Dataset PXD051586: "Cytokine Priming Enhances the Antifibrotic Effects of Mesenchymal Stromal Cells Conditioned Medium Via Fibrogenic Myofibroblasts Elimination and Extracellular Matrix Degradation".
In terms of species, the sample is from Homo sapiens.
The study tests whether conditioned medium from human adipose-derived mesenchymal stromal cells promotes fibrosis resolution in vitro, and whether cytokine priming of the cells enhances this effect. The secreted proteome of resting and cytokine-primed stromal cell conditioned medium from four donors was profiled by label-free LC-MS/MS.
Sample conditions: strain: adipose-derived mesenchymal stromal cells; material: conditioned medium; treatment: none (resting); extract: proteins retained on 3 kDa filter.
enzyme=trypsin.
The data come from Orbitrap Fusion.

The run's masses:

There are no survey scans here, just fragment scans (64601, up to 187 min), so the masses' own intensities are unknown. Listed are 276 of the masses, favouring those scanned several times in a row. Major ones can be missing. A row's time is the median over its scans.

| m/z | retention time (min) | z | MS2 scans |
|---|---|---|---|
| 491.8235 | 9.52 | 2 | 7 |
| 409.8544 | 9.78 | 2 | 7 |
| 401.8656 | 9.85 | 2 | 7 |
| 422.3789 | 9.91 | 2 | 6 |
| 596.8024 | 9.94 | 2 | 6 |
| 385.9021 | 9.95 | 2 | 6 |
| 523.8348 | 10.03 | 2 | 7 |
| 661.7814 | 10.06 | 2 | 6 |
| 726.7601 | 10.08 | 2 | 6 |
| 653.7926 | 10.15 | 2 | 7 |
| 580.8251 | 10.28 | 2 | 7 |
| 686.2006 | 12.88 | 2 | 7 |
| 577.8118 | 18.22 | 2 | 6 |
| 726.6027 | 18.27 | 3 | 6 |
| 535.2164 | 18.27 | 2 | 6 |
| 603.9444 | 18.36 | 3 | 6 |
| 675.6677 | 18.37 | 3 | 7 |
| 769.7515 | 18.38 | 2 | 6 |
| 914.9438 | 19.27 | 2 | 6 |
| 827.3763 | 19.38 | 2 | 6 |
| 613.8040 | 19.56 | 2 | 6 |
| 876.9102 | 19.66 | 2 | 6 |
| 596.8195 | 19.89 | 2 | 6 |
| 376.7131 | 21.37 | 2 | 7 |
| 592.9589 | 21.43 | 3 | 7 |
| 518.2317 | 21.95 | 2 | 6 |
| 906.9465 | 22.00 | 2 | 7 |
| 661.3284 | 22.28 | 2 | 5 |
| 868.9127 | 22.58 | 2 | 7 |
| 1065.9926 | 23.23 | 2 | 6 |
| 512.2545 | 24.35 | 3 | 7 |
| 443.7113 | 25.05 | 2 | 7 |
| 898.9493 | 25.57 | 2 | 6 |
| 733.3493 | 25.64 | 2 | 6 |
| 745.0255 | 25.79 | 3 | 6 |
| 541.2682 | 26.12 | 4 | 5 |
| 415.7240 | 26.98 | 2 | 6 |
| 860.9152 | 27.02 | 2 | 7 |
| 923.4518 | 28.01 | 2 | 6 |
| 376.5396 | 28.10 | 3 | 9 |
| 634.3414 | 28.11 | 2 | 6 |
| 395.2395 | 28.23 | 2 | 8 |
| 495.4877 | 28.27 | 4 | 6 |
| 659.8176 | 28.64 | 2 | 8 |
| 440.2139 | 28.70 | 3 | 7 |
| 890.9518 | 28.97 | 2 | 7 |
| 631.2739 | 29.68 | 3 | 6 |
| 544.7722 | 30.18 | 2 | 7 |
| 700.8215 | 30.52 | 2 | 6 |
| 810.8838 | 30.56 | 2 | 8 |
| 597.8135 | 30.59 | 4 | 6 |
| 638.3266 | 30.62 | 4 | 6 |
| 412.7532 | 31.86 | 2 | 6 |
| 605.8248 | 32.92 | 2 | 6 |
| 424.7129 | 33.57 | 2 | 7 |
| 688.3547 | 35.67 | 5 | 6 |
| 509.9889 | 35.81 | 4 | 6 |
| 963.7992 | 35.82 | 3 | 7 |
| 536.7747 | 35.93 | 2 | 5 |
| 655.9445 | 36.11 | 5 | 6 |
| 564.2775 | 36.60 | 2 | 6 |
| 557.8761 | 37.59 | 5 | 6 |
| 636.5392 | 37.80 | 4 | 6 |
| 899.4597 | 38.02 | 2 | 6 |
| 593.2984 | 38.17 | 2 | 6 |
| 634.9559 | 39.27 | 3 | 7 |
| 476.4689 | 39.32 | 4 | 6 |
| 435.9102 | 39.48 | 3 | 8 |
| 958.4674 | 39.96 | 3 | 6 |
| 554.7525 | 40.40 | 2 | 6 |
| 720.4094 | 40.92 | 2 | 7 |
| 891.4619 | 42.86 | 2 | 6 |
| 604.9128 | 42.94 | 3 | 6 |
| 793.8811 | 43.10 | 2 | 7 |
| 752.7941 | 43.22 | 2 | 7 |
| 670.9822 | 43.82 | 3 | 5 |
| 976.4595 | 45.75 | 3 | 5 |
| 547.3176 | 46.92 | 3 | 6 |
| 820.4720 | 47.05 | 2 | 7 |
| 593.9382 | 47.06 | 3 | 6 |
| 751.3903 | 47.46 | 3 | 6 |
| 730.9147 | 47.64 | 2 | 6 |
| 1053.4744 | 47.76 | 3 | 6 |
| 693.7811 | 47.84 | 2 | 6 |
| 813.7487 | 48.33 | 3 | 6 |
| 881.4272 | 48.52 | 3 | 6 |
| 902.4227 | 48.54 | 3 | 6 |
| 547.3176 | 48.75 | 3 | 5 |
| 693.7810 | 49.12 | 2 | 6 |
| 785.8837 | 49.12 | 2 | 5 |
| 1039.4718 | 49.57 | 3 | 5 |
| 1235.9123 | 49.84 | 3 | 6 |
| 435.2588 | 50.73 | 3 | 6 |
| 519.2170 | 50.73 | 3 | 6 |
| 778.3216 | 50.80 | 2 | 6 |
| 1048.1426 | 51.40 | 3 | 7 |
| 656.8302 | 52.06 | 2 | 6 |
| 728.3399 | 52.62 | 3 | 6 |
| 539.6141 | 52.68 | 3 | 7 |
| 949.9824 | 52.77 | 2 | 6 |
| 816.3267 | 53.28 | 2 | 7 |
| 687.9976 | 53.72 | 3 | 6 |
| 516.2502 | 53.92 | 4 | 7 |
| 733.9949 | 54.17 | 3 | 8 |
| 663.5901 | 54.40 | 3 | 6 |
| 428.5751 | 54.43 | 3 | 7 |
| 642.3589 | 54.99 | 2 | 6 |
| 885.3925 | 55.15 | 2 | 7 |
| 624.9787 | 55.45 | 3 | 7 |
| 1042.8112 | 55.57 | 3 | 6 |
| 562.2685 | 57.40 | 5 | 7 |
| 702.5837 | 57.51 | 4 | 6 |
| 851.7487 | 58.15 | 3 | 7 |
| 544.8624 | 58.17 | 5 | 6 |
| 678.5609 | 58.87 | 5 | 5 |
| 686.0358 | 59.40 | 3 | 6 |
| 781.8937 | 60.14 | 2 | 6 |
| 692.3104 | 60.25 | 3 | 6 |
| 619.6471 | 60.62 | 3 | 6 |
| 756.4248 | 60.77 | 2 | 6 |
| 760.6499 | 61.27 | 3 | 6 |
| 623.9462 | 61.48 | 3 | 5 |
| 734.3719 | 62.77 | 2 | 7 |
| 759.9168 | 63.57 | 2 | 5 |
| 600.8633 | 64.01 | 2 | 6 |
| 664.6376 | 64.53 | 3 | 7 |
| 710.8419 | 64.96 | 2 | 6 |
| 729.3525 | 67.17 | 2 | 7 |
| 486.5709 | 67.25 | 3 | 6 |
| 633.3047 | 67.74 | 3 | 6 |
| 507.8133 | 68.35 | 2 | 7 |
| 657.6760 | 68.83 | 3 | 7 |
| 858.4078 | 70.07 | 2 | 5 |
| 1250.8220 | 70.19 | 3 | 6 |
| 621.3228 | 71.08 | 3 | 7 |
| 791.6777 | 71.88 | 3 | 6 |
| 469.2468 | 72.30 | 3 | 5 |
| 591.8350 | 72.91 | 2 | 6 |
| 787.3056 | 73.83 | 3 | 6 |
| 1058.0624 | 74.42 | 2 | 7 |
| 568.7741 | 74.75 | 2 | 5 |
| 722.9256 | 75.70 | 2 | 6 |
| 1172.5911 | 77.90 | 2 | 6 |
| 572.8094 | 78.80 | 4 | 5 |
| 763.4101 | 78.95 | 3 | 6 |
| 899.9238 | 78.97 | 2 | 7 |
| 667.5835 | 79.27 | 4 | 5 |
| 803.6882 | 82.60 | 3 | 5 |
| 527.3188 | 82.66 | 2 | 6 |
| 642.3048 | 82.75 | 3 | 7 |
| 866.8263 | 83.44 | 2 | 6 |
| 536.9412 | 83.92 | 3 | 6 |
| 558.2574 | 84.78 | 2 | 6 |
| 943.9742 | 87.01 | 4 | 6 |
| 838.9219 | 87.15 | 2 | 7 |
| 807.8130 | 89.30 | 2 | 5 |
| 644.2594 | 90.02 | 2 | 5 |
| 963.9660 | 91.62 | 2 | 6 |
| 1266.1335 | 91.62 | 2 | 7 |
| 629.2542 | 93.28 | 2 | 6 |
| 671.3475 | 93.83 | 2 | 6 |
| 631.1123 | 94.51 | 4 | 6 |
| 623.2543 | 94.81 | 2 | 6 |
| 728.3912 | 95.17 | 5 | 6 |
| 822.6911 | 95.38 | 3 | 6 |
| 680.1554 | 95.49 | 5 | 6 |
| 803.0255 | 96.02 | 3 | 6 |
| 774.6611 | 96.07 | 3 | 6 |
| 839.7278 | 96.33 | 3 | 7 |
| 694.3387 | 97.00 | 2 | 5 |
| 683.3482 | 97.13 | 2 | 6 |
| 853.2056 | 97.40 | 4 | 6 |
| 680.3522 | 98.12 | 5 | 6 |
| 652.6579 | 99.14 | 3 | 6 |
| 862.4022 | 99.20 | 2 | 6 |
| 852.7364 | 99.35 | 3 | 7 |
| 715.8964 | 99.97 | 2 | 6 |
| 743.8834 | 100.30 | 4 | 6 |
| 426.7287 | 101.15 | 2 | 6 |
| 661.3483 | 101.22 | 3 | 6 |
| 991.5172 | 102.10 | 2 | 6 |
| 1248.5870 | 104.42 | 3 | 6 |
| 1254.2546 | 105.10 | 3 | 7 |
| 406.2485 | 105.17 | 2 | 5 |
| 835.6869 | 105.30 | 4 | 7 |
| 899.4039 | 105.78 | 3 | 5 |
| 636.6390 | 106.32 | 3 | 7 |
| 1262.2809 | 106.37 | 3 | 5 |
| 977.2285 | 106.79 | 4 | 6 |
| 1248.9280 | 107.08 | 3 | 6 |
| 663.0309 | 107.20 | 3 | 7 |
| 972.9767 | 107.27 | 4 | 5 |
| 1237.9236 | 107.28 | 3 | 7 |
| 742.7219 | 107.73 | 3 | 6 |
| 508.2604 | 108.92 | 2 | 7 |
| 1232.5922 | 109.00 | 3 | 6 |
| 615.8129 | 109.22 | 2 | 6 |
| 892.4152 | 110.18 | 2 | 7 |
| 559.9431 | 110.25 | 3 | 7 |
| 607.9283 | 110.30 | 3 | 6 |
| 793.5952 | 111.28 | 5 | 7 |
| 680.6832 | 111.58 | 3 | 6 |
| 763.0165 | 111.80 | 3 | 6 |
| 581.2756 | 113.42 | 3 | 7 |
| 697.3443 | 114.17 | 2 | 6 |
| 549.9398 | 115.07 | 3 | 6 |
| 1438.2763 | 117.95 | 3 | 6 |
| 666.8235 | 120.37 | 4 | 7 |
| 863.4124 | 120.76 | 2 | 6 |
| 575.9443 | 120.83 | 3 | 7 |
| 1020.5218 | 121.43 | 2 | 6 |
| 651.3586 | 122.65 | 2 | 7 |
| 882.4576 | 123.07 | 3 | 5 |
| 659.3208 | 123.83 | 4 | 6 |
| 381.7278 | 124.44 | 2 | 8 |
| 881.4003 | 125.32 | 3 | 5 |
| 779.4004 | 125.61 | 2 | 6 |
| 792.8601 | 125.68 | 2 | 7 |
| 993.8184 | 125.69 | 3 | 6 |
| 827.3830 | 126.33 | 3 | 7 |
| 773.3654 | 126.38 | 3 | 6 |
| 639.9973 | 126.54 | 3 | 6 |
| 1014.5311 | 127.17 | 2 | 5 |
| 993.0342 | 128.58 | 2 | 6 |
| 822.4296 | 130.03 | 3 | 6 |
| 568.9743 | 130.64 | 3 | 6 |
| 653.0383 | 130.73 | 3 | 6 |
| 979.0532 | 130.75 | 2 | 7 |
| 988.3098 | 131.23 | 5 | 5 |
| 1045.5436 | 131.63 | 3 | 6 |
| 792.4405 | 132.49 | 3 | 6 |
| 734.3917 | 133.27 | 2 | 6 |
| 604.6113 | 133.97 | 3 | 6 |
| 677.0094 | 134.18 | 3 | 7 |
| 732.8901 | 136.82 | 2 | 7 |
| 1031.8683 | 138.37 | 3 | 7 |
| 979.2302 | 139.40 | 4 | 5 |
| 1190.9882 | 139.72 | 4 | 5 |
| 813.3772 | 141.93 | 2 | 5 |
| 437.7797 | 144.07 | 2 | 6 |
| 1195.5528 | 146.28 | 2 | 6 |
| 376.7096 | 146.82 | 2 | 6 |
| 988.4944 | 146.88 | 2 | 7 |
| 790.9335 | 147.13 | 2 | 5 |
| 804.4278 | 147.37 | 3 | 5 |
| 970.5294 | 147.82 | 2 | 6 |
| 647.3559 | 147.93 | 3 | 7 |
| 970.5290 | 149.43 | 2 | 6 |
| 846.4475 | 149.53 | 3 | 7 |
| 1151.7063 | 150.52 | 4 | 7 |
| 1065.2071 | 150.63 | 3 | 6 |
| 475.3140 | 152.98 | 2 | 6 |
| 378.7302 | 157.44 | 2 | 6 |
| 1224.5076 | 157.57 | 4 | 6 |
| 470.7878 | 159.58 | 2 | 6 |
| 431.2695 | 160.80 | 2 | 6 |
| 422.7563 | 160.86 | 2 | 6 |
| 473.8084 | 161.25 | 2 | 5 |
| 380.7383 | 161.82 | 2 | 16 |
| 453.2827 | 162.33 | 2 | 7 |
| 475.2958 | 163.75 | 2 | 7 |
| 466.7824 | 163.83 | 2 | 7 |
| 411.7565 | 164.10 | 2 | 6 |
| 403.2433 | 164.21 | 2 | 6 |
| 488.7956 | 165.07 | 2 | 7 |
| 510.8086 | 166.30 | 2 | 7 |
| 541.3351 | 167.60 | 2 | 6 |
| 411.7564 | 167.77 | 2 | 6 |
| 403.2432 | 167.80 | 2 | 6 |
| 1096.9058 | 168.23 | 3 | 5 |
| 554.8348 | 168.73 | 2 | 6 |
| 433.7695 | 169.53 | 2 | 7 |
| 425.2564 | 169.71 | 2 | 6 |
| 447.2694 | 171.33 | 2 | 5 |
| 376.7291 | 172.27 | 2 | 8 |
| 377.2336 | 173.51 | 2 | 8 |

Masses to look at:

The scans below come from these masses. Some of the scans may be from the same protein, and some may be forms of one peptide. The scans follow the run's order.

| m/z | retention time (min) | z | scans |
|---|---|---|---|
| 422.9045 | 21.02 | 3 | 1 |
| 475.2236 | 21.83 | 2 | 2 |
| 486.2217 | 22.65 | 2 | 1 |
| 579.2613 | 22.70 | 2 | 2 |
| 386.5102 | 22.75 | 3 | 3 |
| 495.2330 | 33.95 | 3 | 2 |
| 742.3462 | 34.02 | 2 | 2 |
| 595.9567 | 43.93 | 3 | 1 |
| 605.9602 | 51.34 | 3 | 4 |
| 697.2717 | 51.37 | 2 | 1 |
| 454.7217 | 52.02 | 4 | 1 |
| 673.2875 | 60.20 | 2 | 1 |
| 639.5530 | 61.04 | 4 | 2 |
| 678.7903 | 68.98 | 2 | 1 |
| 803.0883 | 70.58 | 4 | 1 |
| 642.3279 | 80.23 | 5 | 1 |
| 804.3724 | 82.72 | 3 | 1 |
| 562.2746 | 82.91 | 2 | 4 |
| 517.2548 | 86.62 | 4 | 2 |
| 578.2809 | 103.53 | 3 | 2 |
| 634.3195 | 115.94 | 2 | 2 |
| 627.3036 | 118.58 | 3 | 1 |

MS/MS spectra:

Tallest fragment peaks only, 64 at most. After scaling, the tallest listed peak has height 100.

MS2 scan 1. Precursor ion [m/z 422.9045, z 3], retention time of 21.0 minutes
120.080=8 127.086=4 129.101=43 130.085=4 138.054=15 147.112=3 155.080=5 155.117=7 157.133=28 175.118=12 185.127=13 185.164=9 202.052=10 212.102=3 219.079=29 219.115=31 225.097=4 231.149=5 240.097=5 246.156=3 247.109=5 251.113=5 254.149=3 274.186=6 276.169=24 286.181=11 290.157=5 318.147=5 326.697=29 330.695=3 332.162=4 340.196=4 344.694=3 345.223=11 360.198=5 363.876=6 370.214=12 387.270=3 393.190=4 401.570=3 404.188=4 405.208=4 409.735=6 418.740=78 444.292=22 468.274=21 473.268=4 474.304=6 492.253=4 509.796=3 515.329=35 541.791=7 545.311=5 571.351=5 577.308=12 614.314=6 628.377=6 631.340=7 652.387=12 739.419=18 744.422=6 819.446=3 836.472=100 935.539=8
Annotated peaks:
| m/z | ion |
|---|---|
| 175.12 | y1 +R |
| 246.16 | y2 +A |
| 345.22 | y3 +V |
| 444.29 | y4 +V |
| 515.33 | y5 +A |
| 652.39 | y6 +H |
| 326.70 | y6++ |
| 739.42 | y7 +S |
| 370.21 | y7++ |
| 836.47 | y8 +P |
| 418.74 | y8++ |
| 935.54 | y9 +V |
| 468.27 | y9++ |
| 541.79 | y10++ +M[Oxidation] |
| 577.31 | y11++ +A |
| 185.13 | b2 +LA |
| 332.16 | b3 +M[Oxidation] |
| 819.45 | y8-NH3 |
| 409.74 | y8-H2O++ |
| 509.80 | y10-CH4SO++ |
| 545.31 | y11-CH4SO++ |
| 157.13 | a2 |
| 401.57 | precursor-CH4SO+++ |
| 219.08 | internal AM[Oxidation] |
| 219.12 | internal M[Oxidation]V-CO |
| 225.10 | internal SH |
| 247.11 | internal M[Oxidation]V |
| 318.15 | internal AM[Oxidation]V |
| 393.19 | internal PSHA |
| 492.25 | internal PSHAV |
Putative peptide: LAM[Oxidation]VPSHAVVAR - 99%
Source protein: Serotransferrin (TF, Q29443, Bos taurus), a common contaminant

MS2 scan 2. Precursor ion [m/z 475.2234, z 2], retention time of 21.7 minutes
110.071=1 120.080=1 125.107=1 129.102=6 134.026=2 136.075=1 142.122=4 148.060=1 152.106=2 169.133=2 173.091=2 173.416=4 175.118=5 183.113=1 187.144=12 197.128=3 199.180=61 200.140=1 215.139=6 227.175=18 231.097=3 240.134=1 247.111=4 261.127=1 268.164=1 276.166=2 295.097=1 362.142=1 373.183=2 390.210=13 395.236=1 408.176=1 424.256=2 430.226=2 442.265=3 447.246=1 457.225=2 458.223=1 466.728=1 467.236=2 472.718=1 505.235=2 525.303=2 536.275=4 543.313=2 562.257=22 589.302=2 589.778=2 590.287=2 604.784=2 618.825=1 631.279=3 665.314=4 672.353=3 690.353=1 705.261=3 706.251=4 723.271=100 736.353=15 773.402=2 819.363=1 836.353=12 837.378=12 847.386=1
Annotated peaks:
| m/z | ion |
|---|---|
| 175.12 | y1 +R |
| 276.17 | y2 +T |
| 390.21 | y3 +N |
| 505.24 | y4 +D |
| 562.26 | y5 +G |
| 723.27 | y6 +C[Carboxymethyl] |
| 362.14 | y6++ |
| 836.35 | y7 +L |
| 227.18 | b2 +LL |
| 373.18 | y3-NH3 |
| 705.26 | y6-H2O |
| 706.25 | y6-NH3 |
| 199.18 | a2 |
Putative peptide: LLC[Carboxymethyl]GDNTR - 99%
Source protein: Serotransferrin (TF, Q29443, Bos taurus), a common contaminant

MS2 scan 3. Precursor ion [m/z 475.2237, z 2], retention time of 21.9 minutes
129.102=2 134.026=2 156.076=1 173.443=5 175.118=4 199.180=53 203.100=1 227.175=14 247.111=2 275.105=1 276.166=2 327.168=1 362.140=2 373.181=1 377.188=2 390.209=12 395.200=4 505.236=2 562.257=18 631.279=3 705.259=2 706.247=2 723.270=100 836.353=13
The same precursor as scan 2 and at about the same time. Shared peaks include that scan's y1, y2, y3, y4, y5, y6, y6++ and y7.
Annotated peaks:
| m/z | ion |
|---|---|
| 175.12 | y1 +R |
| 276.17 | y2 +T |
| 390.21 | y3 +N |
| 505.24 | y4 +D |
| 562.26 | y5 +G |
| 723.27 | y6 +C[Carboxymethyl] |
| 362.14 | y6++ |
| 836.35 | y7 +L |
| 227.18 | b2 +LL |
| 373.18 | y3-NH3 |
| 705.26 | y6-H2O |
| 706.25 | y6-NH3 |
| 199.18 | a2 |
| 247.11 | internal LC[Carboxymethyl]-CO |
| 275.11 | internal LC[Carboxymethyl] |
Putative peptide: LLC[Carboxymethyl]GDNTR - 99%
Source protein: Serotransferrin (TF, Q29443, Bos taurus), a common contaminant

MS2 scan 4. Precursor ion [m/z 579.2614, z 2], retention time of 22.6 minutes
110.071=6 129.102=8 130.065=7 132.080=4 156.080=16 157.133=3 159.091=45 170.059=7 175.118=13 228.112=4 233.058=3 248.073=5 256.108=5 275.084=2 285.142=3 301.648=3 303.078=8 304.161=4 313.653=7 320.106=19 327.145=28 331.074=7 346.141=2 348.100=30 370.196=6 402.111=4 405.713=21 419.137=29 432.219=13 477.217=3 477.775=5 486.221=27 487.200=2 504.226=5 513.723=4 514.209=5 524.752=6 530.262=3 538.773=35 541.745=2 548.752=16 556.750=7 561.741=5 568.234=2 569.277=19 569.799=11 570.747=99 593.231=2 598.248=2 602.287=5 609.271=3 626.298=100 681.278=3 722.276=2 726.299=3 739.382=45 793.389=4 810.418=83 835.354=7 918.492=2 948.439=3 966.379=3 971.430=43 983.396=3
Annotated peaks:
| m/z | ion |
|---|---|
| 175.12 | y1 +R |
| 304.16 | y2 +E |
| 432.22 | y3 +Q |
| 569.28 | y4 +H |
| 285.14 | y4++ |
| 626.30 | y5 +G |
| 313.65 | y5++ |
| 739.38 | y6 +I |
| 370.20 | y6++ |
| 810.42 | y7 +A |
| 405.71 | y7++ |
| 971.43 | y8 +C[Carboxymethyl] |
| 486.22 | y8++ |
| 348.10 | b2 +WC[Carboxymethyl] |
| 419.14 | b3 +A |
| 726.30 | b6 +IGH |
| 983.40 | b8 +QE |
| 609.27 | y5-NH3 |
| 793.39 | y7-NH3 |
| 477.22 | y8-H2O++ |
| 514.21 | b4-H2O |
| 966.38 | b8-NH3 |
| 320.11 | a2 |
| 570.75 | precursor-NH3++ |
| 233.06 | internal C[Carboxymethyl]A |
| 346.14 | internal C[Carboxymethyl]AI |
| 110.07 | H immonium |
| 159.09 | W immonium |
Putative peptide: WC[Carboxymethyl]AIGHQER - 99%
Source protein: Serotransferrin (TF, Q29443, Bos taurus), a common contaminant

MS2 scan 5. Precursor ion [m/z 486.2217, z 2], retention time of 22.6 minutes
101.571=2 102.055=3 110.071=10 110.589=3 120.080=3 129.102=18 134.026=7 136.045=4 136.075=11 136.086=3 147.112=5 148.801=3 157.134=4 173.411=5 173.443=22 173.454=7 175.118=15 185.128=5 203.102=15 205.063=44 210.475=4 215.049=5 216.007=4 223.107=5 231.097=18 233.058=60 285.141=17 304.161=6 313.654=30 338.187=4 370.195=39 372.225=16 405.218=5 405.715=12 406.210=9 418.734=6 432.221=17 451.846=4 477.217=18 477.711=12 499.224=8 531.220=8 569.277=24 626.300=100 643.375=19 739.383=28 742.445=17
Compared with scan 4, this peptide measures about 186.08 Da lighter. Recurring here: scan 4's y3, y4, y4++, y5, y5++, y6, y6++ and y7++. Moved by the same mass: that scan's b3 to 233.06 (b2 here).
Annotated peaks:
| m/z | ion |
|---|---|
| 175.12 | y1 +R |
| 304.16 | y2 +E |
| 432.22 | y3 +Q |
| 569.28 | y4 +H |
| 285.14 | y4++ |
| 626.30 | y5 +G |
| 313.65 | y5++ |
| 739.38 | y6 +I |
| 370.20 | y6++ |
| 405.72 | y7++ +A |
| 233.06 | b2 +C[Carboxymethyl]A |
| 215.05 | b2-H2O |
| 134.03 | a1 |
| 205.06 | a2 |
| 477.22 | precursor-H2O++ |
| 477.71 | precursor-NH3++ |
| 157.13 | internal AI-CO |
| 185.13 | internal AI |
| 102.06 | E immonium |
| 110.07 | H immonium |
Putative peptide: C[Carboxymethyl]AIGHQER - 99%
Source protein: Serotransferrin (TF, Q29443, Bos taurus), a common contaminant

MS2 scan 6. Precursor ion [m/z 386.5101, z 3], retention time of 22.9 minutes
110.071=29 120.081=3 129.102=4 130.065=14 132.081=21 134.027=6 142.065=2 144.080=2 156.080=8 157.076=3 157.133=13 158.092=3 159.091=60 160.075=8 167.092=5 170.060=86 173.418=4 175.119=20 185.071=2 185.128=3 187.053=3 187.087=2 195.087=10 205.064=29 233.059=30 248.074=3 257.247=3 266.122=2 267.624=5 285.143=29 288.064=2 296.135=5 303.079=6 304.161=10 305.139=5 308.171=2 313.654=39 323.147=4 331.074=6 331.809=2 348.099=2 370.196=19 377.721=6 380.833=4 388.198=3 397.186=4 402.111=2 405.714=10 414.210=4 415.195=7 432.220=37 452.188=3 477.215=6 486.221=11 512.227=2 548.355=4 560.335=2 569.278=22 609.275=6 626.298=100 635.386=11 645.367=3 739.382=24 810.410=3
The same neutral mass as scan 4, at another charge and at about the same time. Shared peaks include scan 4's y4, y4++, y5, y5++, y6, y6++, y7++ and y8++.
Annotated peaks:
| m/z | ion |
|---|---|
| 175.12 | y1 +R |
| 304.16 | y2 +E |
| 432.22 | y3 +Q |
| 569.28 | y4 +H |
| 285.14 | y4++ |
| 626.30 | y5 +G |
| 313.65 | y5++ |
| 739.38 | y6 +I |
| 370.20 | y6++ |
| 405.71 | y7++ +A |
| 486.22 | y8++ +C[Carboxymethyl] |
| 348.10 | b2 +WC[Carboxymethyl] |
| 158.09 | y1-NH3 |
| 414.21 | y3-H2O |
| 415.20 | y3-NH3 |
| 609.28 | y5-NH3 |
| 305.14 | y5-NH3++ |
| 477.22 | y8-H2O++ |
| 380.83 | precursor-NH3+++ |
| 157.13 | internal AI-CO |
| 167.09 | internal GH-CO |
| 185.13 | internal AI |
| 195.09 | internal GH |
| 205.06 | internal C[Carboxymethyl]A-CO |
| 233.06 | internal C[Carboxymethyl]A |
| 266.12 | internal HQ |
| 308.17 | internal IGH |
| 323.15 | internal GHQ |
| 452.19 | internal GHQE |
| 110.07 | H immonium |
| 159.09 | W immonium |
Putative peptide: WC[Carboxymethyl]AIGHQER - 99%
Source protein: Serotransferrin (TF, Q29443, Bos taurus), a common contaminant

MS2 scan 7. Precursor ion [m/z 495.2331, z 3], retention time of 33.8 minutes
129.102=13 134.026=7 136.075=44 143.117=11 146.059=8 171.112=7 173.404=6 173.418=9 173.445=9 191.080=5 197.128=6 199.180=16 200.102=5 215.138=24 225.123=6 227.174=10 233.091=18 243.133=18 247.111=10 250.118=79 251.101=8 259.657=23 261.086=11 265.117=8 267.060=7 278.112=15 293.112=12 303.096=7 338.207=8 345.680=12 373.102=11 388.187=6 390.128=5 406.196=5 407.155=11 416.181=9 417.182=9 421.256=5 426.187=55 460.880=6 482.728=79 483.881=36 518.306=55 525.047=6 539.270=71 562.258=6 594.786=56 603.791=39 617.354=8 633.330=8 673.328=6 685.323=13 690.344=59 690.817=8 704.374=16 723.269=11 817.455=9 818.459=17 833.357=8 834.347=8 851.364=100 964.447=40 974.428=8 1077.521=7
Annotated peaks:
| m/z | ion |
|---|---|
| 518.31 | y4 |
| 259.66 | y4++ |
| 690.34 | y6 +GD |
| 345.68 | y6++ |
| 426.19 | y7++ +C[Carboxymethyl] |
| 964.45 | y8 +L |
| 482.73 | y8++ |
| 1077.52 | y9 +L |
| 539.27 | y9++ |
| 603.79 | y10++ +E |
| 685.32 | y11++ +Y |
| 278.11 | b2 +NY |
| 407.16 | b3 +E |
| 633.33 | b5 +LL |
| 851.36 | b7 +C[Carboxymethyl]G |
| 129.10 | y1-H2O |
| 673.33 | y6-NH3 |
| 417.18 | y7-H2O++ |
| 594.79 | y10-H2O++ |
| 261.09 | b2-NH3 |
| 390.13 | b3-NH3 |
| 833.36 | b7-H2O |
| 250.12 | a2 |
| 199.18 | internal LL-CO |
| 215.14 | internal EL-CO |
| 225.12 | internal EL-H2O |
| 227.17 | internal LL |
| 243.13 | internal EL |
| 265.12 | internal YE-CO |
| 293.11 | internal YE |
| 388.19 | internal LLC[Carboxymethyl] |
| 406.20 | internal YEL |
| 136.08 | Y immonium |
Putative peptide: NYELLC[Carboxymethyl]GDNTRK - 99%
Source protein: Serotransferrin (TF, Q29443, Bos taurus), a common contaminant

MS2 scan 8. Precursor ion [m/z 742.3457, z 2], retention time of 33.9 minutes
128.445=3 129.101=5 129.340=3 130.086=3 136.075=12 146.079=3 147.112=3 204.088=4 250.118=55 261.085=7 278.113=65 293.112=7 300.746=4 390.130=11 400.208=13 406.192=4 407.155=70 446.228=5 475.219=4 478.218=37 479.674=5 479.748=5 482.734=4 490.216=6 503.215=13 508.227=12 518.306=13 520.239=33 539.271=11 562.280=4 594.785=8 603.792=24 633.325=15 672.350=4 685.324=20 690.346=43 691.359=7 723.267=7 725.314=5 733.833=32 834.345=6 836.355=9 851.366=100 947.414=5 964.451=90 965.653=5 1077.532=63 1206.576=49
The same neutral mass as scan 7, at another charge and at about the same time. The peaks in common include that scan's y4, y6, y8, y8++, y9, y9++, y10++ and y11++.
Annotated peaks:
| m/z | ion |
|---|---|
| 147.11 | y1 +K |
| 518.31 | y4 +NTR |
| 690.35 | y6 +GD |
| 964.45 | y8 +LC[Carboxymethyl] |
| 482.73 | y8++ |
| 1077.53 | y9 +L |
| 539.27 | y9++ |
| 1206.58 | y10 +E |
| 603.79 | y10++ |
| 685.32 | y11++ +Y |
| 278.11 | b2 +NY |
| 407.16 | b3 +E |
| 520.24 | b4 +L |
| 633.33 | b5 +L |
| 851.37 | b7 +C[Carboxymethyl]G |
| 129.10 | y1-H2O |
| 130.09 | y1-NH3 |
| 947.41 | y8-NH3 |
| 594.79 | y10-H2O++ |
| 261.09 | b2-NH3 |
| 390.13 | b3-NH3 |
| 503.22 | b4-NH3 |
| 250.12 | a2 |
| 733.83 | precursor-NH3++ |
| 293.11 | internal YE |
| 136.08 | Y immonium |
Putative peptide: NYELLC[Carboxymethyl]GDNTRK - 99%
Source protein: Serotransferrin (TF, Q29443, Bos taurus), a common contaminant

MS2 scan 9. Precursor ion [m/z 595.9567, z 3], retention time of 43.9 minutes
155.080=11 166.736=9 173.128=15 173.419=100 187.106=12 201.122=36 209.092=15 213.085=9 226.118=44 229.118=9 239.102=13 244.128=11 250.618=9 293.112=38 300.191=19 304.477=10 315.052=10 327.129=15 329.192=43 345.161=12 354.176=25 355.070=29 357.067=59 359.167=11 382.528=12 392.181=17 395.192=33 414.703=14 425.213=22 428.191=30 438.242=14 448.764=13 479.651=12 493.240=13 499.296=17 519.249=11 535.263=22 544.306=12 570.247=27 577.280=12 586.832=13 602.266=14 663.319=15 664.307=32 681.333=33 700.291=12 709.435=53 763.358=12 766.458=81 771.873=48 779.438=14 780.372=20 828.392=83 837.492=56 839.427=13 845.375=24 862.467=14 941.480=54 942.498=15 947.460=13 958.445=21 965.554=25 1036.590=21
Annotated peaks:
| m/z | ion |
|---|---|
| 438.24 | y4 |
| 681.33 | y6 +QS[Formyl] |
| 828.39 | y7 +F |
| 414.70 | y7++ |
| 941.48 | y8 +L |
| 771.87 | y13++ |
| 244.13 | b2 +DK |
| 570.25 | b5 +PDN |
| 359.17 | b6++ +F |
| 845.38 | b7 +Q |
| 958.45 | b8 +L |
| 187.11 | y2-NH3 |
| 535.26 | y5-H2O |
| 663.32 | y6-H2O |
| 664.31 | y6-NH3 |
| 763.36 | y13-NH3++ |
| 226.12 | b2-H2O |
| 700.29 | b6-NH3 |
| 327.13 | internal PDN |
Putative peptide: DKPDNFQLFQS[Formyl]PHGK - 85%
Source protein: Serotransferrin (TF, Q29443, Bos taurus), a common contaminant

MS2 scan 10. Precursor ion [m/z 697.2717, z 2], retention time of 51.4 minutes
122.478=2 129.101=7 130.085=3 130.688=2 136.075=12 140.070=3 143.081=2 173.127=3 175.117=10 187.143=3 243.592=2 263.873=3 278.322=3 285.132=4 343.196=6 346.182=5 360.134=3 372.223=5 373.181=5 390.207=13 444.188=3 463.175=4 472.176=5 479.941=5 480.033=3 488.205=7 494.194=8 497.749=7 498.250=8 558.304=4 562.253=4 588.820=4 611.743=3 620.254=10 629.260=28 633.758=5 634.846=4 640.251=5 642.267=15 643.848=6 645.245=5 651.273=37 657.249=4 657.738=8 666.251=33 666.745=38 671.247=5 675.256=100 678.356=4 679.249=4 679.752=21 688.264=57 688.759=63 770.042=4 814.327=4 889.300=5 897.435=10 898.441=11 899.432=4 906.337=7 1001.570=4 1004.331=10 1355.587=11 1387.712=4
Annotated peaks: -
Putative peptide: unassigned

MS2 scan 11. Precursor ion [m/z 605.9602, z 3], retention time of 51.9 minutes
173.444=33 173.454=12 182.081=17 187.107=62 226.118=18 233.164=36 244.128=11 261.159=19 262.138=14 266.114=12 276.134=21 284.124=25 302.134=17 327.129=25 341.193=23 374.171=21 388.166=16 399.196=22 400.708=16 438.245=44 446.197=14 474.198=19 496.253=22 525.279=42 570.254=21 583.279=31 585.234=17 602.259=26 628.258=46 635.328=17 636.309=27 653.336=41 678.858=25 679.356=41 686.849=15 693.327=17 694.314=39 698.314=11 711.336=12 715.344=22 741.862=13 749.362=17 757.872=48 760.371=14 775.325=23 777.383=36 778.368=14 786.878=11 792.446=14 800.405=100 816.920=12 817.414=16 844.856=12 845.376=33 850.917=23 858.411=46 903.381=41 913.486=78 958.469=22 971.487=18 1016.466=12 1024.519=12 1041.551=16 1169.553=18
Annotated peaks:
| m/z | ion |
|---|---|
| 341.19 | y3 +HGK |
| 438.25 | y4 +P |
| 525.28 | y5 +S |
| 653.34 | y6 +Q |
| 800.41 | y7 +F |
| 400.71 | y7++ |
| 913.49 | y8 +L |
| 1041.55 | y9 +Q |
| 757.87 | y13++ |
| 850.92 | y14++ +K[Carboxymethyl] |
| 302.13 | b2 +DK[Carboxymethyl] |
| 628.26 | b5 +PDN |
| 775.33 | b6 +F |
| 388.17 | b6++ |
| 903.38 | b7 +Q |
| 1016.47 | b8 +L |
| 187.11 | y2-NH3 |
| 635.33 | y6-H2O |
| 636.31 | y6-NH3 |
| 1024.52 | y9-NH3 |
| 749.36 | y13-NH3++ |
| 284.12 | b2-H2O |
| 233.16 | internal LF-CO |
| 261.16 | internal LF |
| 276.13 | internal FQ |
| 327.13 | internal PDN |
| 474.20 | internal PDNF |
| 602.26 | internal PDNFQ |
| 715.34 | internal PDNFQL |
Putative peptide: DK[Carboxymethyl]PDNFQLFQSPHGK - 70%
Source protein: Serotransferrin (TF, Q29443, Bos taurus), a common contaminant, if the peptide is right

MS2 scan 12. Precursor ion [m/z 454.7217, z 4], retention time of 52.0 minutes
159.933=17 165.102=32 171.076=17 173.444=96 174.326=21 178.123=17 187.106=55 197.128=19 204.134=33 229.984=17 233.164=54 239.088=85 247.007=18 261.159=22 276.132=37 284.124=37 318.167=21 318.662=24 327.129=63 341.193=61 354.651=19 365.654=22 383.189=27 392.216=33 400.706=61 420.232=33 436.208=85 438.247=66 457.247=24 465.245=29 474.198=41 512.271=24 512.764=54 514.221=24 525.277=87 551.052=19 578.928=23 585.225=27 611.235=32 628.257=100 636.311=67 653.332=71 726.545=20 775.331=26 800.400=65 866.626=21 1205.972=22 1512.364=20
Annotated peaks:
| m/z | ion |
|---|---|
| 204.13 | y2 +GK |
| 341.19 | y3 +H |
| 438.25 | y4 +P |
| 525.28 | y5 +S |
| 653.33 | y6 +Q |
| 800.40 | y7 +F |
| 400.71 | y7++ |
| 457.25 | y8++ +L |
| 514.22 | b4 |
| 628.26 | b5 +N |
| 775.33 | b6 +F |
| 187.11 | y2-NH3 |
| 420.23 | y4-H2O |
| 636.31 | y6-NH3 |
| 318.17 | y6-H2O++ |
| 318.66 | y6-NH3++ |
| 512.27 | y9-H2O++ |
| 512.76 | y9-NH3++ |
| 284.12 | b2-H2O |
| 611.24 | b5-NH3 |
| 233.16 | internal LF-CO |
| 261.16 | internal LF |
| 276.13 | internal FQ |
| 327.13 | internal PDN |
| 474.20 | internal PDNF |
Putative peptide: DK[Carboxymethyl]PDNFQLFQSPHGK - 70%
Source protein: Serotransferrin (TF, Q29443, Bos taurus), a common contaminant, if the peptide is right

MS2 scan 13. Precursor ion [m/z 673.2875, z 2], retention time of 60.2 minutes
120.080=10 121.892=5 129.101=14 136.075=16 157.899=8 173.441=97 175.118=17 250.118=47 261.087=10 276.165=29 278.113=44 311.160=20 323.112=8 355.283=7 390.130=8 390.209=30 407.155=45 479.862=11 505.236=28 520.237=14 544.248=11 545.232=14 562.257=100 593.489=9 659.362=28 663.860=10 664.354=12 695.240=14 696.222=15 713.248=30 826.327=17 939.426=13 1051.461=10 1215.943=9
Relative to scan 8, this peptide measures about 138.12 Da lighter. Recurring here: scan 8's b2, b3 and b4. Moved by the same mass: that scan's y8 to 826.33 (y7 here), y9 to 939.43 (y8 here).
Annotated peaks:
| m/z | ion |
|---|---|
| 175.12 | y1 +R |
| 276.17 | y2 +T |
| 390.21 | y3 +N |
| 505.24 | y4 +D |
| 562.26 | y5 +G |
| 713.25 | y6 +C[Trioxidation] |
| 826.33 | y7 +L |
| 939.43 | y8 +L |
| 278.11 | b2 +NY |
| 407.16 | b3 +E |
| 520.24 | b4 +L |
| 544.25 | y5-H2O |
| 545.23 | y5-NH3 |
| 695.24 | y6-H2O |
| 696.22 | y6-NH3 |
| 261.09 | b2-NH3 |
| 390.13 | b3-NH3 |
| 250.12 | a2 |
| 136.08 | Y immonium |
Putative peptide: NYELLC[Trioxidation]GDNTR - 90%
Source protein: Serotransferrin (TF, Q29443, Bos taurus), a common contaminant

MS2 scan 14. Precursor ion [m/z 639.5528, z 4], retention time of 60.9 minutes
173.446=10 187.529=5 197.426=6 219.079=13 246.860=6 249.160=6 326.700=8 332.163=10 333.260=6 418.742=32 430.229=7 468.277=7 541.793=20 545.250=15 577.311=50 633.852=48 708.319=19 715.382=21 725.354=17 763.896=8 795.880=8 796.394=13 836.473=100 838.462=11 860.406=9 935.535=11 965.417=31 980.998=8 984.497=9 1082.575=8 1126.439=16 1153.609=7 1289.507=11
Against scan 1, the neutral mass is about 1288.49 Da heavier. The peaks in common include that scan's y6++, y8, y8++, y9, y9++, y10++ and y11++.
Annotated peaks:
| m/z | ion |
|---|---|
| 326.70 | y6++ |
| 836.47 | y8 +PS |
| 418.74 | y8++ |
| 935.54 | y9 +V |
| 468.28 | y9++ |
| 1082.58 | y10 +M[Oxidation] |
| 541.79 | y10++ |
| 1153.61 | y11 +A |
| 577.31 | y11++ |
| 633.85 | y12++ +L |
| 715.38 | y13++ +Y |
| 795.88 | y14++ +C[Carboxymethyl] |
| 860.41 | y15++ +E |
| 430.23 | b4 |
| 545.25 | b5 +D |
| 708.32 | b6 +Y |
| 965.42 | b8 +QE |
| 1126.44 | b9 +C[Carboxymethyl] |
| 1289.51 | b10 +Y |
| 763.90 | y14-CH4SO++ |
| 219.08 | internal AM[Oxidation] |
| 332.16 | internal LAM[Oxidation] |
Putative peptide: KSVDDYQEC[Carboxymethyl]YLAM[Oxidation]VPSHAVVAR - 99%
Source protein: Serotransferrin (TF, Q29443, Bos taurus), a common contaminant

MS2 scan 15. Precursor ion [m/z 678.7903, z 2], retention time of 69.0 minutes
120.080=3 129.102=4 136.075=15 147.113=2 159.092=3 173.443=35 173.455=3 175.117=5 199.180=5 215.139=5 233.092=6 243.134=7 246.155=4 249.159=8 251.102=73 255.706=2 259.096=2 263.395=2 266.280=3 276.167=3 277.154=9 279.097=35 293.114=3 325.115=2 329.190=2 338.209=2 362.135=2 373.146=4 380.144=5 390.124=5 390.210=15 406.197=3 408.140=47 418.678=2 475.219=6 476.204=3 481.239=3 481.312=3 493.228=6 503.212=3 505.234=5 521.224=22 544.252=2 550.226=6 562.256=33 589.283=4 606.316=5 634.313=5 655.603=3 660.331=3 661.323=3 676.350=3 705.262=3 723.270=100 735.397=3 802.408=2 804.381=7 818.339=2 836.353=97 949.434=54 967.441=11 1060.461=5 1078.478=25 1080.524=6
Compared with scan 13, the neutral mass is about 11.01 Da heavier. Shared peaks include scan 13's y1, y2, y3, y4 and y5.
Annotated peaks:
| m/z | ion |
|---|---|
| 175.12 | y1 +R |
| 276.17 | y2 +T |
| 390.21 | y3 +N |
| 505.23 | y4 +D |
| 562.26 | y5 +G |
| 723.27 | y6 +C[Carboxymethyl] |
| 362.14 | y6++ |
| 836.35 | y7 +L |
| 418.68 | y7++ |
| 949.43 | y8 +L |
| 475.22 | y8++ |
| 1078.48 | y9 +E |
| 279.10 | b2 +N[Deamidated]Y |
| 408.14 | b3 +E |
| 521.22 | b4 +L |
| 634.31 | b5 +L |
| 544.25 | y5-H2O |
| 705.26 | y6-H2O |
| 818.34 | y7-H2O |
| 1060.46 | y9-H2O |
| 390.12 | b3-H2O |
| 503.21 | b4-H2O |
| 251.10 | a2 |
| 380.14 | a3 |
| 493.23 | a4 |
| 215.14 | internal EL-CO |
| 243.13 | internal EL |
| 293.11 | internal YE |
| 406.20 | internal YEL |
| 136.08 | Y immonium |
Putative peptide: N[Deamidated]YELLC[Carboxymethyl]GDNTR - 99%
Source protein: Serotransferrin (TF, Q29443, Bos taurus), a common contaminant

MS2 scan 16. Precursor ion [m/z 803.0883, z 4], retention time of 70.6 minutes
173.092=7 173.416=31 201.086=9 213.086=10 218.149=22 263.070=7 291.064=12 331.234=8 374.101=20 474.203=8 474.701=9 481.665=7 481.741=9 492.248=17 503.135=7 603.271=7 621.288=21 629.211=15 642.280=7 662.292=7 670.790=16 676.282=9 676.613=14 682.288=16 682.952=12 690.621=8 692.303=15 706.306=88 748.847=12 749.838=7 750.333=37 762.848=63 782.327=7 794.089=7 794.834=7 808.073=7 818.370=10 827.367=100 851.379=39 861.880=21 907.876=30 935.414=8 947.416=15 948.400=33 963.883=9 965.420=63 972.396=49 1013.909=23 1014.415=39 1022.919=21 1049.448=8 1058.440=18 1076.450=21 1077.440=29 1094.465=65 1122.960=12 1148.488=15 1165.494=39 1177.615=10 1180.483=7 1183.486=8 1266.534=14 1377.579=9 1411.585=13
Annotated peaks:
| m/z | ion |
|---|---|
| 218.15 | y2 +AK |
| 331.23 | y3 +I |
| 492.25 | y4 +C[Carboxymethyl] |
| 621.29 | y5 +E |
| 750.33 | y6 +E |
| 851.38 | y7 +T |
| 965.42 | y8 +N |
| 1094.47 | y9 +E |
| 1165.49 | y10 +A |
| 662.29 | b5 |
| 642.28 | b11++ |
| 670.79 | b12++ +G |
| 706.31 | b13++ +A |
| 762.85 | b14++ +I |
| 827.37 | b15++ +E |
| 907.88 | b16++ +C[Carboxymethyl] |
| 972.40 | b17++ +E |
| 1022.92 | b18++ +T |
| 682.29 | b18+++ |
| 1058.44 | b19++ +A |
| 1122.96 | b20++ +E |
| 947.42 | y8-H2O |
| 948.40 | y8-NH3 |
| 474.70 | y8-NH3++ |
| 1076.45 | y9-H2O |
| 1077.44 | y9-NH3 |
| 1148.49 | y10-NH3 |
| 1377.58 | y12-H2O |
| 818.37 | b15-H2O++ |
| 1013.91 | b18-H2O++ |
| 1014.42 | b18-NH3++ |
| 173.09 | internal TA |
| 201.09 | internal AE |
| 263.07 | internal EC[Carboxymethyl]-CO |
| 291.06 | internal EC[Carboxymethyl] |
Putative peptide: TKC[Carboxymethyl]DRWSGFSGGAIEC[Carboxymethyl]ETAENTEEC[Carboxymethyl]IAK - 99%
Source protein: Serotransferrin (TF, Q29443, Bos taurus), a common contaminant

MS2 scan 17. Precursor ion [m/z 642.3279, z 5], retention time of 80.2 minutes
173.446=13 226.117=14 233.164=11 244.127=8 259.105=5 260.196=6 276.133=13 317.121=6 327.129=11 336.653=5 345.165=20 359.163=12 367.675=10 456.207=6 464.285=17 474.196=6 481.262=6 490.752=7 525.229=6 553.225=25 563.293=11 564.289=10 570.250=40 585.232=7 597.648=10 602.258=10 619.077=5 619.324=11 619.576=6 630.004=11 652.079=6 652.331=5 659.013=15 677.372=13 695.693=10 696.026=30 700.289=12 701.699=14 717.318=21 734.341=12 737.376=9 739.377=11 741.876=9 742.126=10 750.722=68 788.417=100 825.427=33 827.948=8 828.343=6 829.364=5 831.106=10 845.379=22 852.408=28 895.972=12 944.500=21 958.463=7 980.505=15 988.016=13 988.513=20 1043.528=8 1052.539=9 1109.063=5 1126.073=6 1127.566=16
Against scan 9, this peptide measures about 1421.75 Da heavier. The peaks in common include that scan's b2, b5, b6++, b7 and b8.
Annotated peaks:
| m/z | ion |
|---|---|
| 260.20 | y2 +LK |
| 464.29 | y4 +GF |
| 737.38 | y7 +SAD |
| 852.41 | y8 +D |
| 980.51 | y9 +K |
| 490.75 | y9++ |
| 1127.57 | y10 +F |
| 564.29 | y10++ |
| 677.37 | y12++ +LL |
| 895.97 | y16++ |
| 597.65 | y16+++ |
| 944.50 | y17++ +P |
| 630.00 | y17+++ |
| 988.02 | y18++ +S |
| 659.01 | y18+++ |
| 701.70 | y19+++ +Q |
| 750.72 | y20+++ +F |
| 788.42 | y21+++ +L |
| 831.11 | y22+++ +Q |
| 619.32 | y27^5 |
| 244.13 | b2 +DK |
| 456.21 | b4 +PD |
| 570.25 | b5 +N |
| 717.32 | b6 +F |
| 359.16 | b6++ |
| 845.38 | b7 +Q |
| 958.46 | b8 +L |
| 1043.53 | y19-NH3++ |
| 226.12 | b2-H2O |
| 553.23 | b5-NH3 |
| 700.29 | b6-NH3 |
| 828.34 | b7-NH3 |
| 276.13 | internal FQ |
| 327.13 | internal PDN |
| 474.20 | internal PDNF |
| 602.26 | internal PDNFQ |
| 988.51 | y18++ iso1 |
Putative peptide: DKPDNFQLFQSPHGKDLLFKDSADGFLK - 99%
Source protein: Serotransferrin (TF, Q29443, Bos taurus), a common contaminant

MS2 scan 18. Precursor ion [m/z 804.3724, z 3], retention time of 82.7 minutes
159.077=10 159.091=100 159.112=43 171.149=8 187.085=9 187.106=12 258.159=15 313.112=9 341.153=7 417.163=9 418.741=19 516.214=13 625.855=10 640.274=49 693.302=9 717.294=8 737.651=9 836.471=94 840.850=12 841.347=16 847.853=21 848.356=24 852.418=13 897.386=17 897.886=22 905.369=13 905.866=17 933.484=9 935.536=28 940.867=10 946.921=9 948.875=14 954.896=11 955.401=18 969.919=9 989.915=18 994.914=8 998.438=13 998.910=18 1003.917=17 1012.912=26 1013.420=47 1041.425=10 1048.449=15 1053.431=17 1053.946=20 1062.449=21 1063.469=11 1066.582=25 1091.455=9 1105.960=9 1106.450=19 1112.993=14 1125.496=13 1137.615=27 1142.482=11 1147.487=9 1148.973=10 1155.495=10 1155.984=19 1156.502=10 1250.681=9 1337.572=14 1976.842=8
Relative to scan 14, the neutral mass is about 144.09 Da lighter. Shared peaks include that scan's y8, y8++ and y9.
Annotated peaks:
| m/z | ion |
|---|---|
| 836.47 | y8 |
| 418.74 | y8++ |
| 935.54 | y9 +V |
| 1066.58 | y10 +M |
| 1137.62 | y11 +A |
| 1250.68 | y12 +L |
| 625.86 | y12++ |
| 852.42 | y15++ +EC[Carboxymethyl]Y |
| 1112.99 | y19++ |
| 187.11 | b2 +SV |
| 417.16 | b4 +DD |
| 948.88 | b16++ |
| 159.11 | a2 |
Putative peptide: SVDDYQEC[Carboxymethyl]YLAMVPSHAVVAR - 90%
Source protein: Serotransferrin (TF, Q29443, Bos taurus), a common contaminant

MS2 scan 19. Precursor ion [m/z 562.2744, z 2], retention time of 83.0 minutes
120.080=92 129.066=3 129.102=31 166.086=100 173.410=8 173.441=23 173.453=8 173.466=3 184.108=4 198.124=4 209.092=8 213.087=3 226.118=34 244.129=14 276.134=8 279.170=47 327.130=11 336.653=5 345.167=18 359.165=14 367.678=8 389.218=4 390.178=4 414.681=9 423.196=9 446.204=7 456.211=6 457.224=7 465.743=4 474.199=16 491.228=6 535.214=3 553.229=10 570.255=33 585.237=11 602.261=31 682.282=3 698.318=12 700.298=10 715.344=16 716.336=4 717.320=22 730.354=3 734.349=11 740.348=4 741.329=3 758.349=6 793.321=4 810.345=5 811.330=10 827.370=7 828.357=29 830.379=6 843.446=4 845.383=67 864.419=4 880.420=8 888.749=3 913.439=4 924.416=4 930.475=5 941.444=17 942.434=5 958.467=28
Against scan 17, this peptide measures about 2084.07 Da lighter. Shared peaks include scan 17's b2, b4, b5, b6, b6++, b7 and b8.
Annotated peaks:
| m/z | ion |
|---|---|
| 166.09 | y1 +F |
| 279.17 | y2 +L |
| 880.42 | y7 |
| 244.13 | b2 +DK |
| 456.21 | b4 +PD |
| 570.26 | b5 +N |
| 717.32 | b6 +F |
| 359.17 | b6++ |
| 845.38 | b7 +Q |
| 423.20 | b7++ |
| 958.47 | b8 +L |
| 389.22 | y3-H2O |
| 226.12 | b2-H2O |
| 553.23 | b5-NH3 |
| 700.30 | b6-NH3 |
| 827.37 | b7-H2O |
| 828.36 | b7-NH3 |
| 414.68 | b7-NH3++ |
| 941.44 | b8-NH3 |
| 930.48 | a8 |
| 213.09 | internal PD |
| 276.13 | internal FQ |
| 327.13 | internal PDN |
| 390.18 | internal NFQ |
| 474.20 | internal PDNF |
| 602.26 | internal PDNFQ |
| 715.34 | internal PDNFQL |
| 120.08 | F immonium |
Putative peptide: DKPDNFQLF - 99%
Source protein: Serotransferrin (TF, Q29443, Bos taurus), a common contaminant

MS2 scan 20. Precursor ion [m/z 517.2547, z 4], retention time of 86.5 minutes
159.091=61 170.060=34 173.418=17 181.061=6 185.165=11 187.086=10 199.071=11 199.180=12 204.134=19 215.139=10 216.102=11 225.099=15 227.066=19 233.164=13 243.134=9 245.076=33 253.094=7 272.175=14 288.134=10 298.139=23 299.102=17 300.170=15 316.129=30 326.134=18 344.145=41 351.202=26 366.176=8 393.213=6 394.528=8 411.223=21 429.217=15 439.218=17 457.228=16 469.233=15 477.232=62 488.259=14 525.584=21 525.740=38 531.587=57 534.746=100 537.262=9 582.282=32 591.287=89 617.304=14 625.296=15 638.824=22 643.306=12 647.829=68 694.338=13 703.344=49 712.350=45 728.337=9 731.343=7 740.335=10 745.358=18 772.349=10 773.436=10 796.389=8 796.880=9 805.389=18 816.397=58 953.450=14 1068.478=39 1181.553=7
Annotated peaks:
| m/z | ion |
|---|---|
| 204.13 | y2 +GK |
| 351.20 | y3 +F |
| 488.26 | y4 +H |
| 617.30 | y5 +E |
| 745.36 | y6 +Q |
| 816.40 | y7 +A |
| 953.45 | y8 +H |
| 477.23 | y8++ |
| 1068.48 | y9 +N[Deamidated] |
| 534.75 | y9++ |
| 591.29 | y10++ +L |
| 394.53 | y10+++ |
| 647.83 | y11++ +L |
| 712.35 | y12++ +E |
| 805.39 | y13++ +W |
| 537.26 | y13+++ |
| 245.08 | b2 +ED |
| 344.15 | b3 +V |
| 457.23 | b4 +I |
| 643.31 | b5 +W |
| 772.35 | b6 +E |
| 728.34 | y6-NH3 |
| 525.74 | y9-H2O++ |
| 582.28 | y10-H2O++ |
| 638.82 | y11-H2O++ |
| 703.34 | y12-H2O++ |
| 796.39 | y13-H2O++ |
| 796.88 | y13-NH3++ |
| 227.07 | b2-H2O |
| 326.13 | b3-H2O |
| 439.22 | b4-H2O |
| 625.30 | b5-H2O |
| 215.14 | internal EL-CO |
| 225.10 | internal N[Deamidated]H-CO |
| 243.13 | internal EL |
| 253.09 | internal N[Deamidated]H |
| 272.18 | internal IW-CO |
| 288.13 | internal WE-CO |
| 300.17 | internal IW |
| 316.13 | internal WE |
| 366.18 | internal LN[Deamidated]H |
| 159.09 | W immonium |
Putative peptide: EDVIWELLN[Deamidated]HAQEHFGK - 99%
Source protein: Serotransferrin (TF, Q29443, Bos taurus), a common contaminant

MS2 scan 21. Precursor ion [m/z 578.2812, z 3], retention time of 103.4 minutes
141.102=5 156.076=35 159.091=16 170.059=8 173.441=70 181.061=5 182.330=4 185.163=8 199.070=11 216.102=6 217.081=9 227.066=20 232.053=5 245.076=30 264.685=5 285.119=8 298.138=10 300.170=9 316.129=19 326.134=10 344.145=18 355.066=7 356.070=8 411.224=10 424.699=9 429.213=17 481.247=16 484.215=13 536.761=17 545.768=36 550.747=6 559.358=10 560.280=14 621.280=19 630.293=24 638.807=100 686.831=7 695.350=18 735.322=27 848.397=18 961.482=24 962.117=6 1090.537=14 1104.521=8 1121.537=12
Against scan 20, this peptide measures about 333.17 Da lighter. The peaks in common include that scan's b2 and b3. Shifted by that mass, divided by the ion's charge: that scan's y9 to 735.32 (y6 here), y10++ to 424.70 (y7++ here), y11++ to 481.25 (y8++ here), y12++ to 545.77 (y9++ here), y13++ to 638.81 (y10++ here).
Annotated peaks:
| m/z | ion |
|---|---|
| 156.08 | y1 +H |
| 285.12 | y2 +E |
| 484.22 | y4 +AQ |
| 621.28 | y5 +H |
| 735.32 | y6 +N |
| 848.40 | y7 +L |
| 424.70 | y7++ |
| 961.48 | y8 +L |
| 481.25 | y8++ |
| 1090.54 | y9 +E |
| 545.77 | y9++ |
| 638.81 | y10++ +W |
| 695.35 | y11++ +I |
| 245.08 | b2 +ED |
| 344.15 | b3 +V |
| 536.76 | y9-H2O++ |
| 630.29 | y10-NH3++ |
| 686.83 | y11-NH3++ |
| 227.07 | b2-H2O |
| 326.13 | b3-H2O |
| 217.08 | a2 |
| 300.17 | internal IW |
| 316.13 | internal WE |
| 429.21 | internal IWE |
| 159.09 | W immonium |
Putative peptide: EDVIWELLNHAQEH - 99%
Source protein: Serotransferrin (TF, Q29443, Bos taurus), a common contaminant

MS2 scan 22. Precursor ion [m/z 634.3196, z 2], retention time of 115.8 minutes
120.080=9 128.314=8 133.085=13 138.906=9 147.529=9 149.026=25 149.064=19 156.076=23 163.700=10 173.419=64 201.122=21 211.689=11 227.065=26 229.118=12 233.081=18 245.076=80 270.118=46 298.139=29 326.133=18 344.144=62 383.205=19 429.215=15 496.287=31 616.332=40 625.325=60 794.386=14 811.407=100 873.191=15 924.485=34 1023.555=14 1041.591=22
Compared with scan 21, the neutral mass is about 465.20 Da lighter. Shared peaks include scan 21's b2, b3 and y1. Moved by the same mass: scan 21's y6 to 270.12 (y2 here), y7 to 383.21 (y3 here), y8 to 496.29 (y4 here), y9 to 625.33 (y5 here).
Annotated peaks:
| m/z | ion |
|---|---|
| 156.08 | y1 +H |
| 270.12 | y2 +N |
| 383.21 | y3 +L |
| 496.29 | y4 +L |
| 625.33 | y5 +E |
| 811.41 | y6 +W |
| 924.49 | y7 +I |
| 1023.56 | y8 +V |
| 245.08 | b2 +ED |
| 344.14 | b3 +V |
| 794.39 | y6-NH3 |
| 227.07 | b2-H2O |
| 326.13 | b3-H2O |
Putative peptide: EDVIWELLNH - 99%
Source protein: Serotransferrin (TF, Q29443, Bos taurus), a common contaminant

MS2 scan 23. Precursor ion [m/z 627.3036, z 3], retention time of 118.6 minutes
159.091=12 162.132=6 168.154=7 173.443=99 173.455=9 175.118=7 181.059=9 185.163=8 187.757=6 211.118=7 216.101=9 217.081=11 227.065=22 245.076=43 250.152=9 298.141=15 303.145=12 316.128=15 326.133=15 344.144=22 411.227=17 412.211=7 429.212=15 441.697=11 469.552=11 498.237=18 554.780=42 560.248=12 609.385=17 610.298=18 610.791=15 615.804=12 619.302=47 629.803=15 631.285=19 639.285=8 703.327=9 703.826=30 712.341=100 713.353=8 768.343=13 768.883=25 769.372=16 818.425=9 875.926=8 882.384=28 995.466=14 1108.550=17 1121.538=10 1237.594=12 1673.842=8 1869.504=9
Relative to scan 21, this peptide measures about 147.07 Da heavier. Shared peaks include scan 21's b2 and b3. Shifted by that mass: scan 21's y1 to 303.15 (y2 here), y4 to 631.29 (y5 here), y5 to 768.34 (y6 here), y6 to 882.38 (y7 here), y7 to 995.47 (y8 here).
Annotated peaks:
| m/z | ion |
|---|---|
| 303.15 | y2 +HF |
| 560.25 | y4 +QE |
| 631.29 | y5 +A |
| 768.34 | y6 +H |
| 882.38 | y7 +N |
| 441.70 | y7++ |
| 995.47 | y8 +L |
| 498.24 | y8++ |
| 1108.55 | y9 +L |
| 554.78 | y9++ |
| 1237.59 | y10 +E |
| 619.30 | y10++ |
| 712.34 | y11++ +W |
| 768.88 | y12++ +I |
| 818.43 | y13++ +V |
| 875.93 | y14++ +D |
| 245.08 | b2 +ED |
| 344.14 | b3 +V |
| 610.30 | y10-H2O++ |
| 610.79 | y10-NH3++ |
| 703.83 | y11-NH3++ |
| 227.07 | b2-H2O |
| 326.13 | b3-H2O |
| 217.08 | a2 |
| 316.13 | internal WE |
| 429.21 | internal IWE |
| 159.09 | W immonium |
Putative peptide: EDVIWELLNHAQEHF - 99%
Source protein: Serotransferrin (TF, Q29443, Bos taurus), a common contaminant

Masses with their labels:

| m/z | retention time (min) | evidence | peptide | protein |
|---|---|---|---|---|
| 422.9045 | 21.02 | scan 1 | LAM[Oxidation]VPSHAVVAR | TF of Bos taurus, a contaminant |
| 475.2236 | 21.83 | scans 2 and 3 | LLC[Carboxymethyl]GDNTR | TF of Bos taurus, a contaminant |
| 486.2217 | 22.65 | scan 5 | C[Carboxymethyl]AIGHQER | TF of Bos taurus, a contaminant |
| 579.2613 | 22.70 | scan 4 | WC[Carboxymethyl]AIGHQER | TF of Bos taurus, a contaminant |
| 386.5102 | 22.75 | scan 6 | WC[Carboxymethyl]AIGHQER | TF of Bos taurus, a contaminant |
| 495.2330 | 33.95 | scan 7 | NYELLC[Carboxymethyl]GDNTRK | TF of Bos taurus, a contaminant |
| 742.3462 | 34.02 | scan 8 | NYELLC[Carboxymethyl]GDNTRK | TF of Bos taurus, a contaminant |
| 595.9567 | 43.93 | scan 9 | DKPDNFQLFQS[Formyl]PHGK | TF of Bos taurus, a contaminant |
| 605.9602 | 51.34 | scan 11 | DK[Carboxymethyl]PDNFQLFQSPHGK (uncertain) | TF of Bos taurus, a contaminant, if the peptide is right |
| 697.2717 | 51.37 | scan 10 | not assigned | - |
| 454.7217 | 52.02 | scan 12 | DK[Carboxymethyl]PDNFQLFQSPHGK (uncertain) | TF of Bos taurus, a contaminant, if the peptide is right |
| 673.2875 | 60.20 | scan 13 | NYELLC[Trioxidation]GDNTR | TF of Bos taurus, a contaminant |
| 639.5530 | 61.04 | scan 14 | KSVDDYQEC[Carboxymethyl]YLAM[Oxidation]VPSHAVVAR | TF of Bos taurus, a contaminant |
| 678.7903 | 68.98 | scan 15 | N[Deamidated]YELLC[Carboxymethyl]GDNTR | TF of Bos taurus, a contaminant |
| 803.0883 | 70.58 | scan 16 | TKC[Carboxymethyl]DRWSGFSGGAIEC[Carboxymethyl]ETAENTEEC[Carboxymethyl]IAK | TF of Bos taurus, a contaminant |
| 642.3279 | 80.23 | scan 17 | DKPDNFQLFQSPHGKDLLFKDSADGFLK | TF of Bos taurus, a contaminant |
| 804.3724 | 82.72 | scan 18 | SVDDYQEC[Carboxymethyl]YLAMVPSHAVVAR | TF of Bos taurus, a contaminant |
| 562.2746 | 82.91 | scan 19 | DKPDNFQLF | TF of Bos taurus, a contaminant |
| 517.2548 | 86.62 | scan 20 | EDVIWELLN[Deamidated]HAQEHFGK | TF of Bos taurus, a contaminant |
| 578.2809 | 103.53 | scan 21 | EDVIWELLNHAQEH | TF of Bos taurus, a contaminant |
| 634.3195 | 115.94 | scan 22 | EDVIWELLNH | TF of Bos taurus, a contaminant |
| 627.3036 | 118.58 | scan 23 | EDVIWELLNHAQEHF | TF of Bos taurus, a contaminant |

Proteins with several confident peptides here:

- Scans 1, 2, 3, 4, 5, 6, 7, 8, 9, 13, 14, 15, 16, 17, 18, 19, 20, 21, 22 and 23: 16 peptides of Serotransferrin (TF, Q29443, Bos taurus), a common contaminant. These scans cover residues 245-277, 283-327 and 366-402 of its 704 residues. Scans 11 and 12 may belong here too.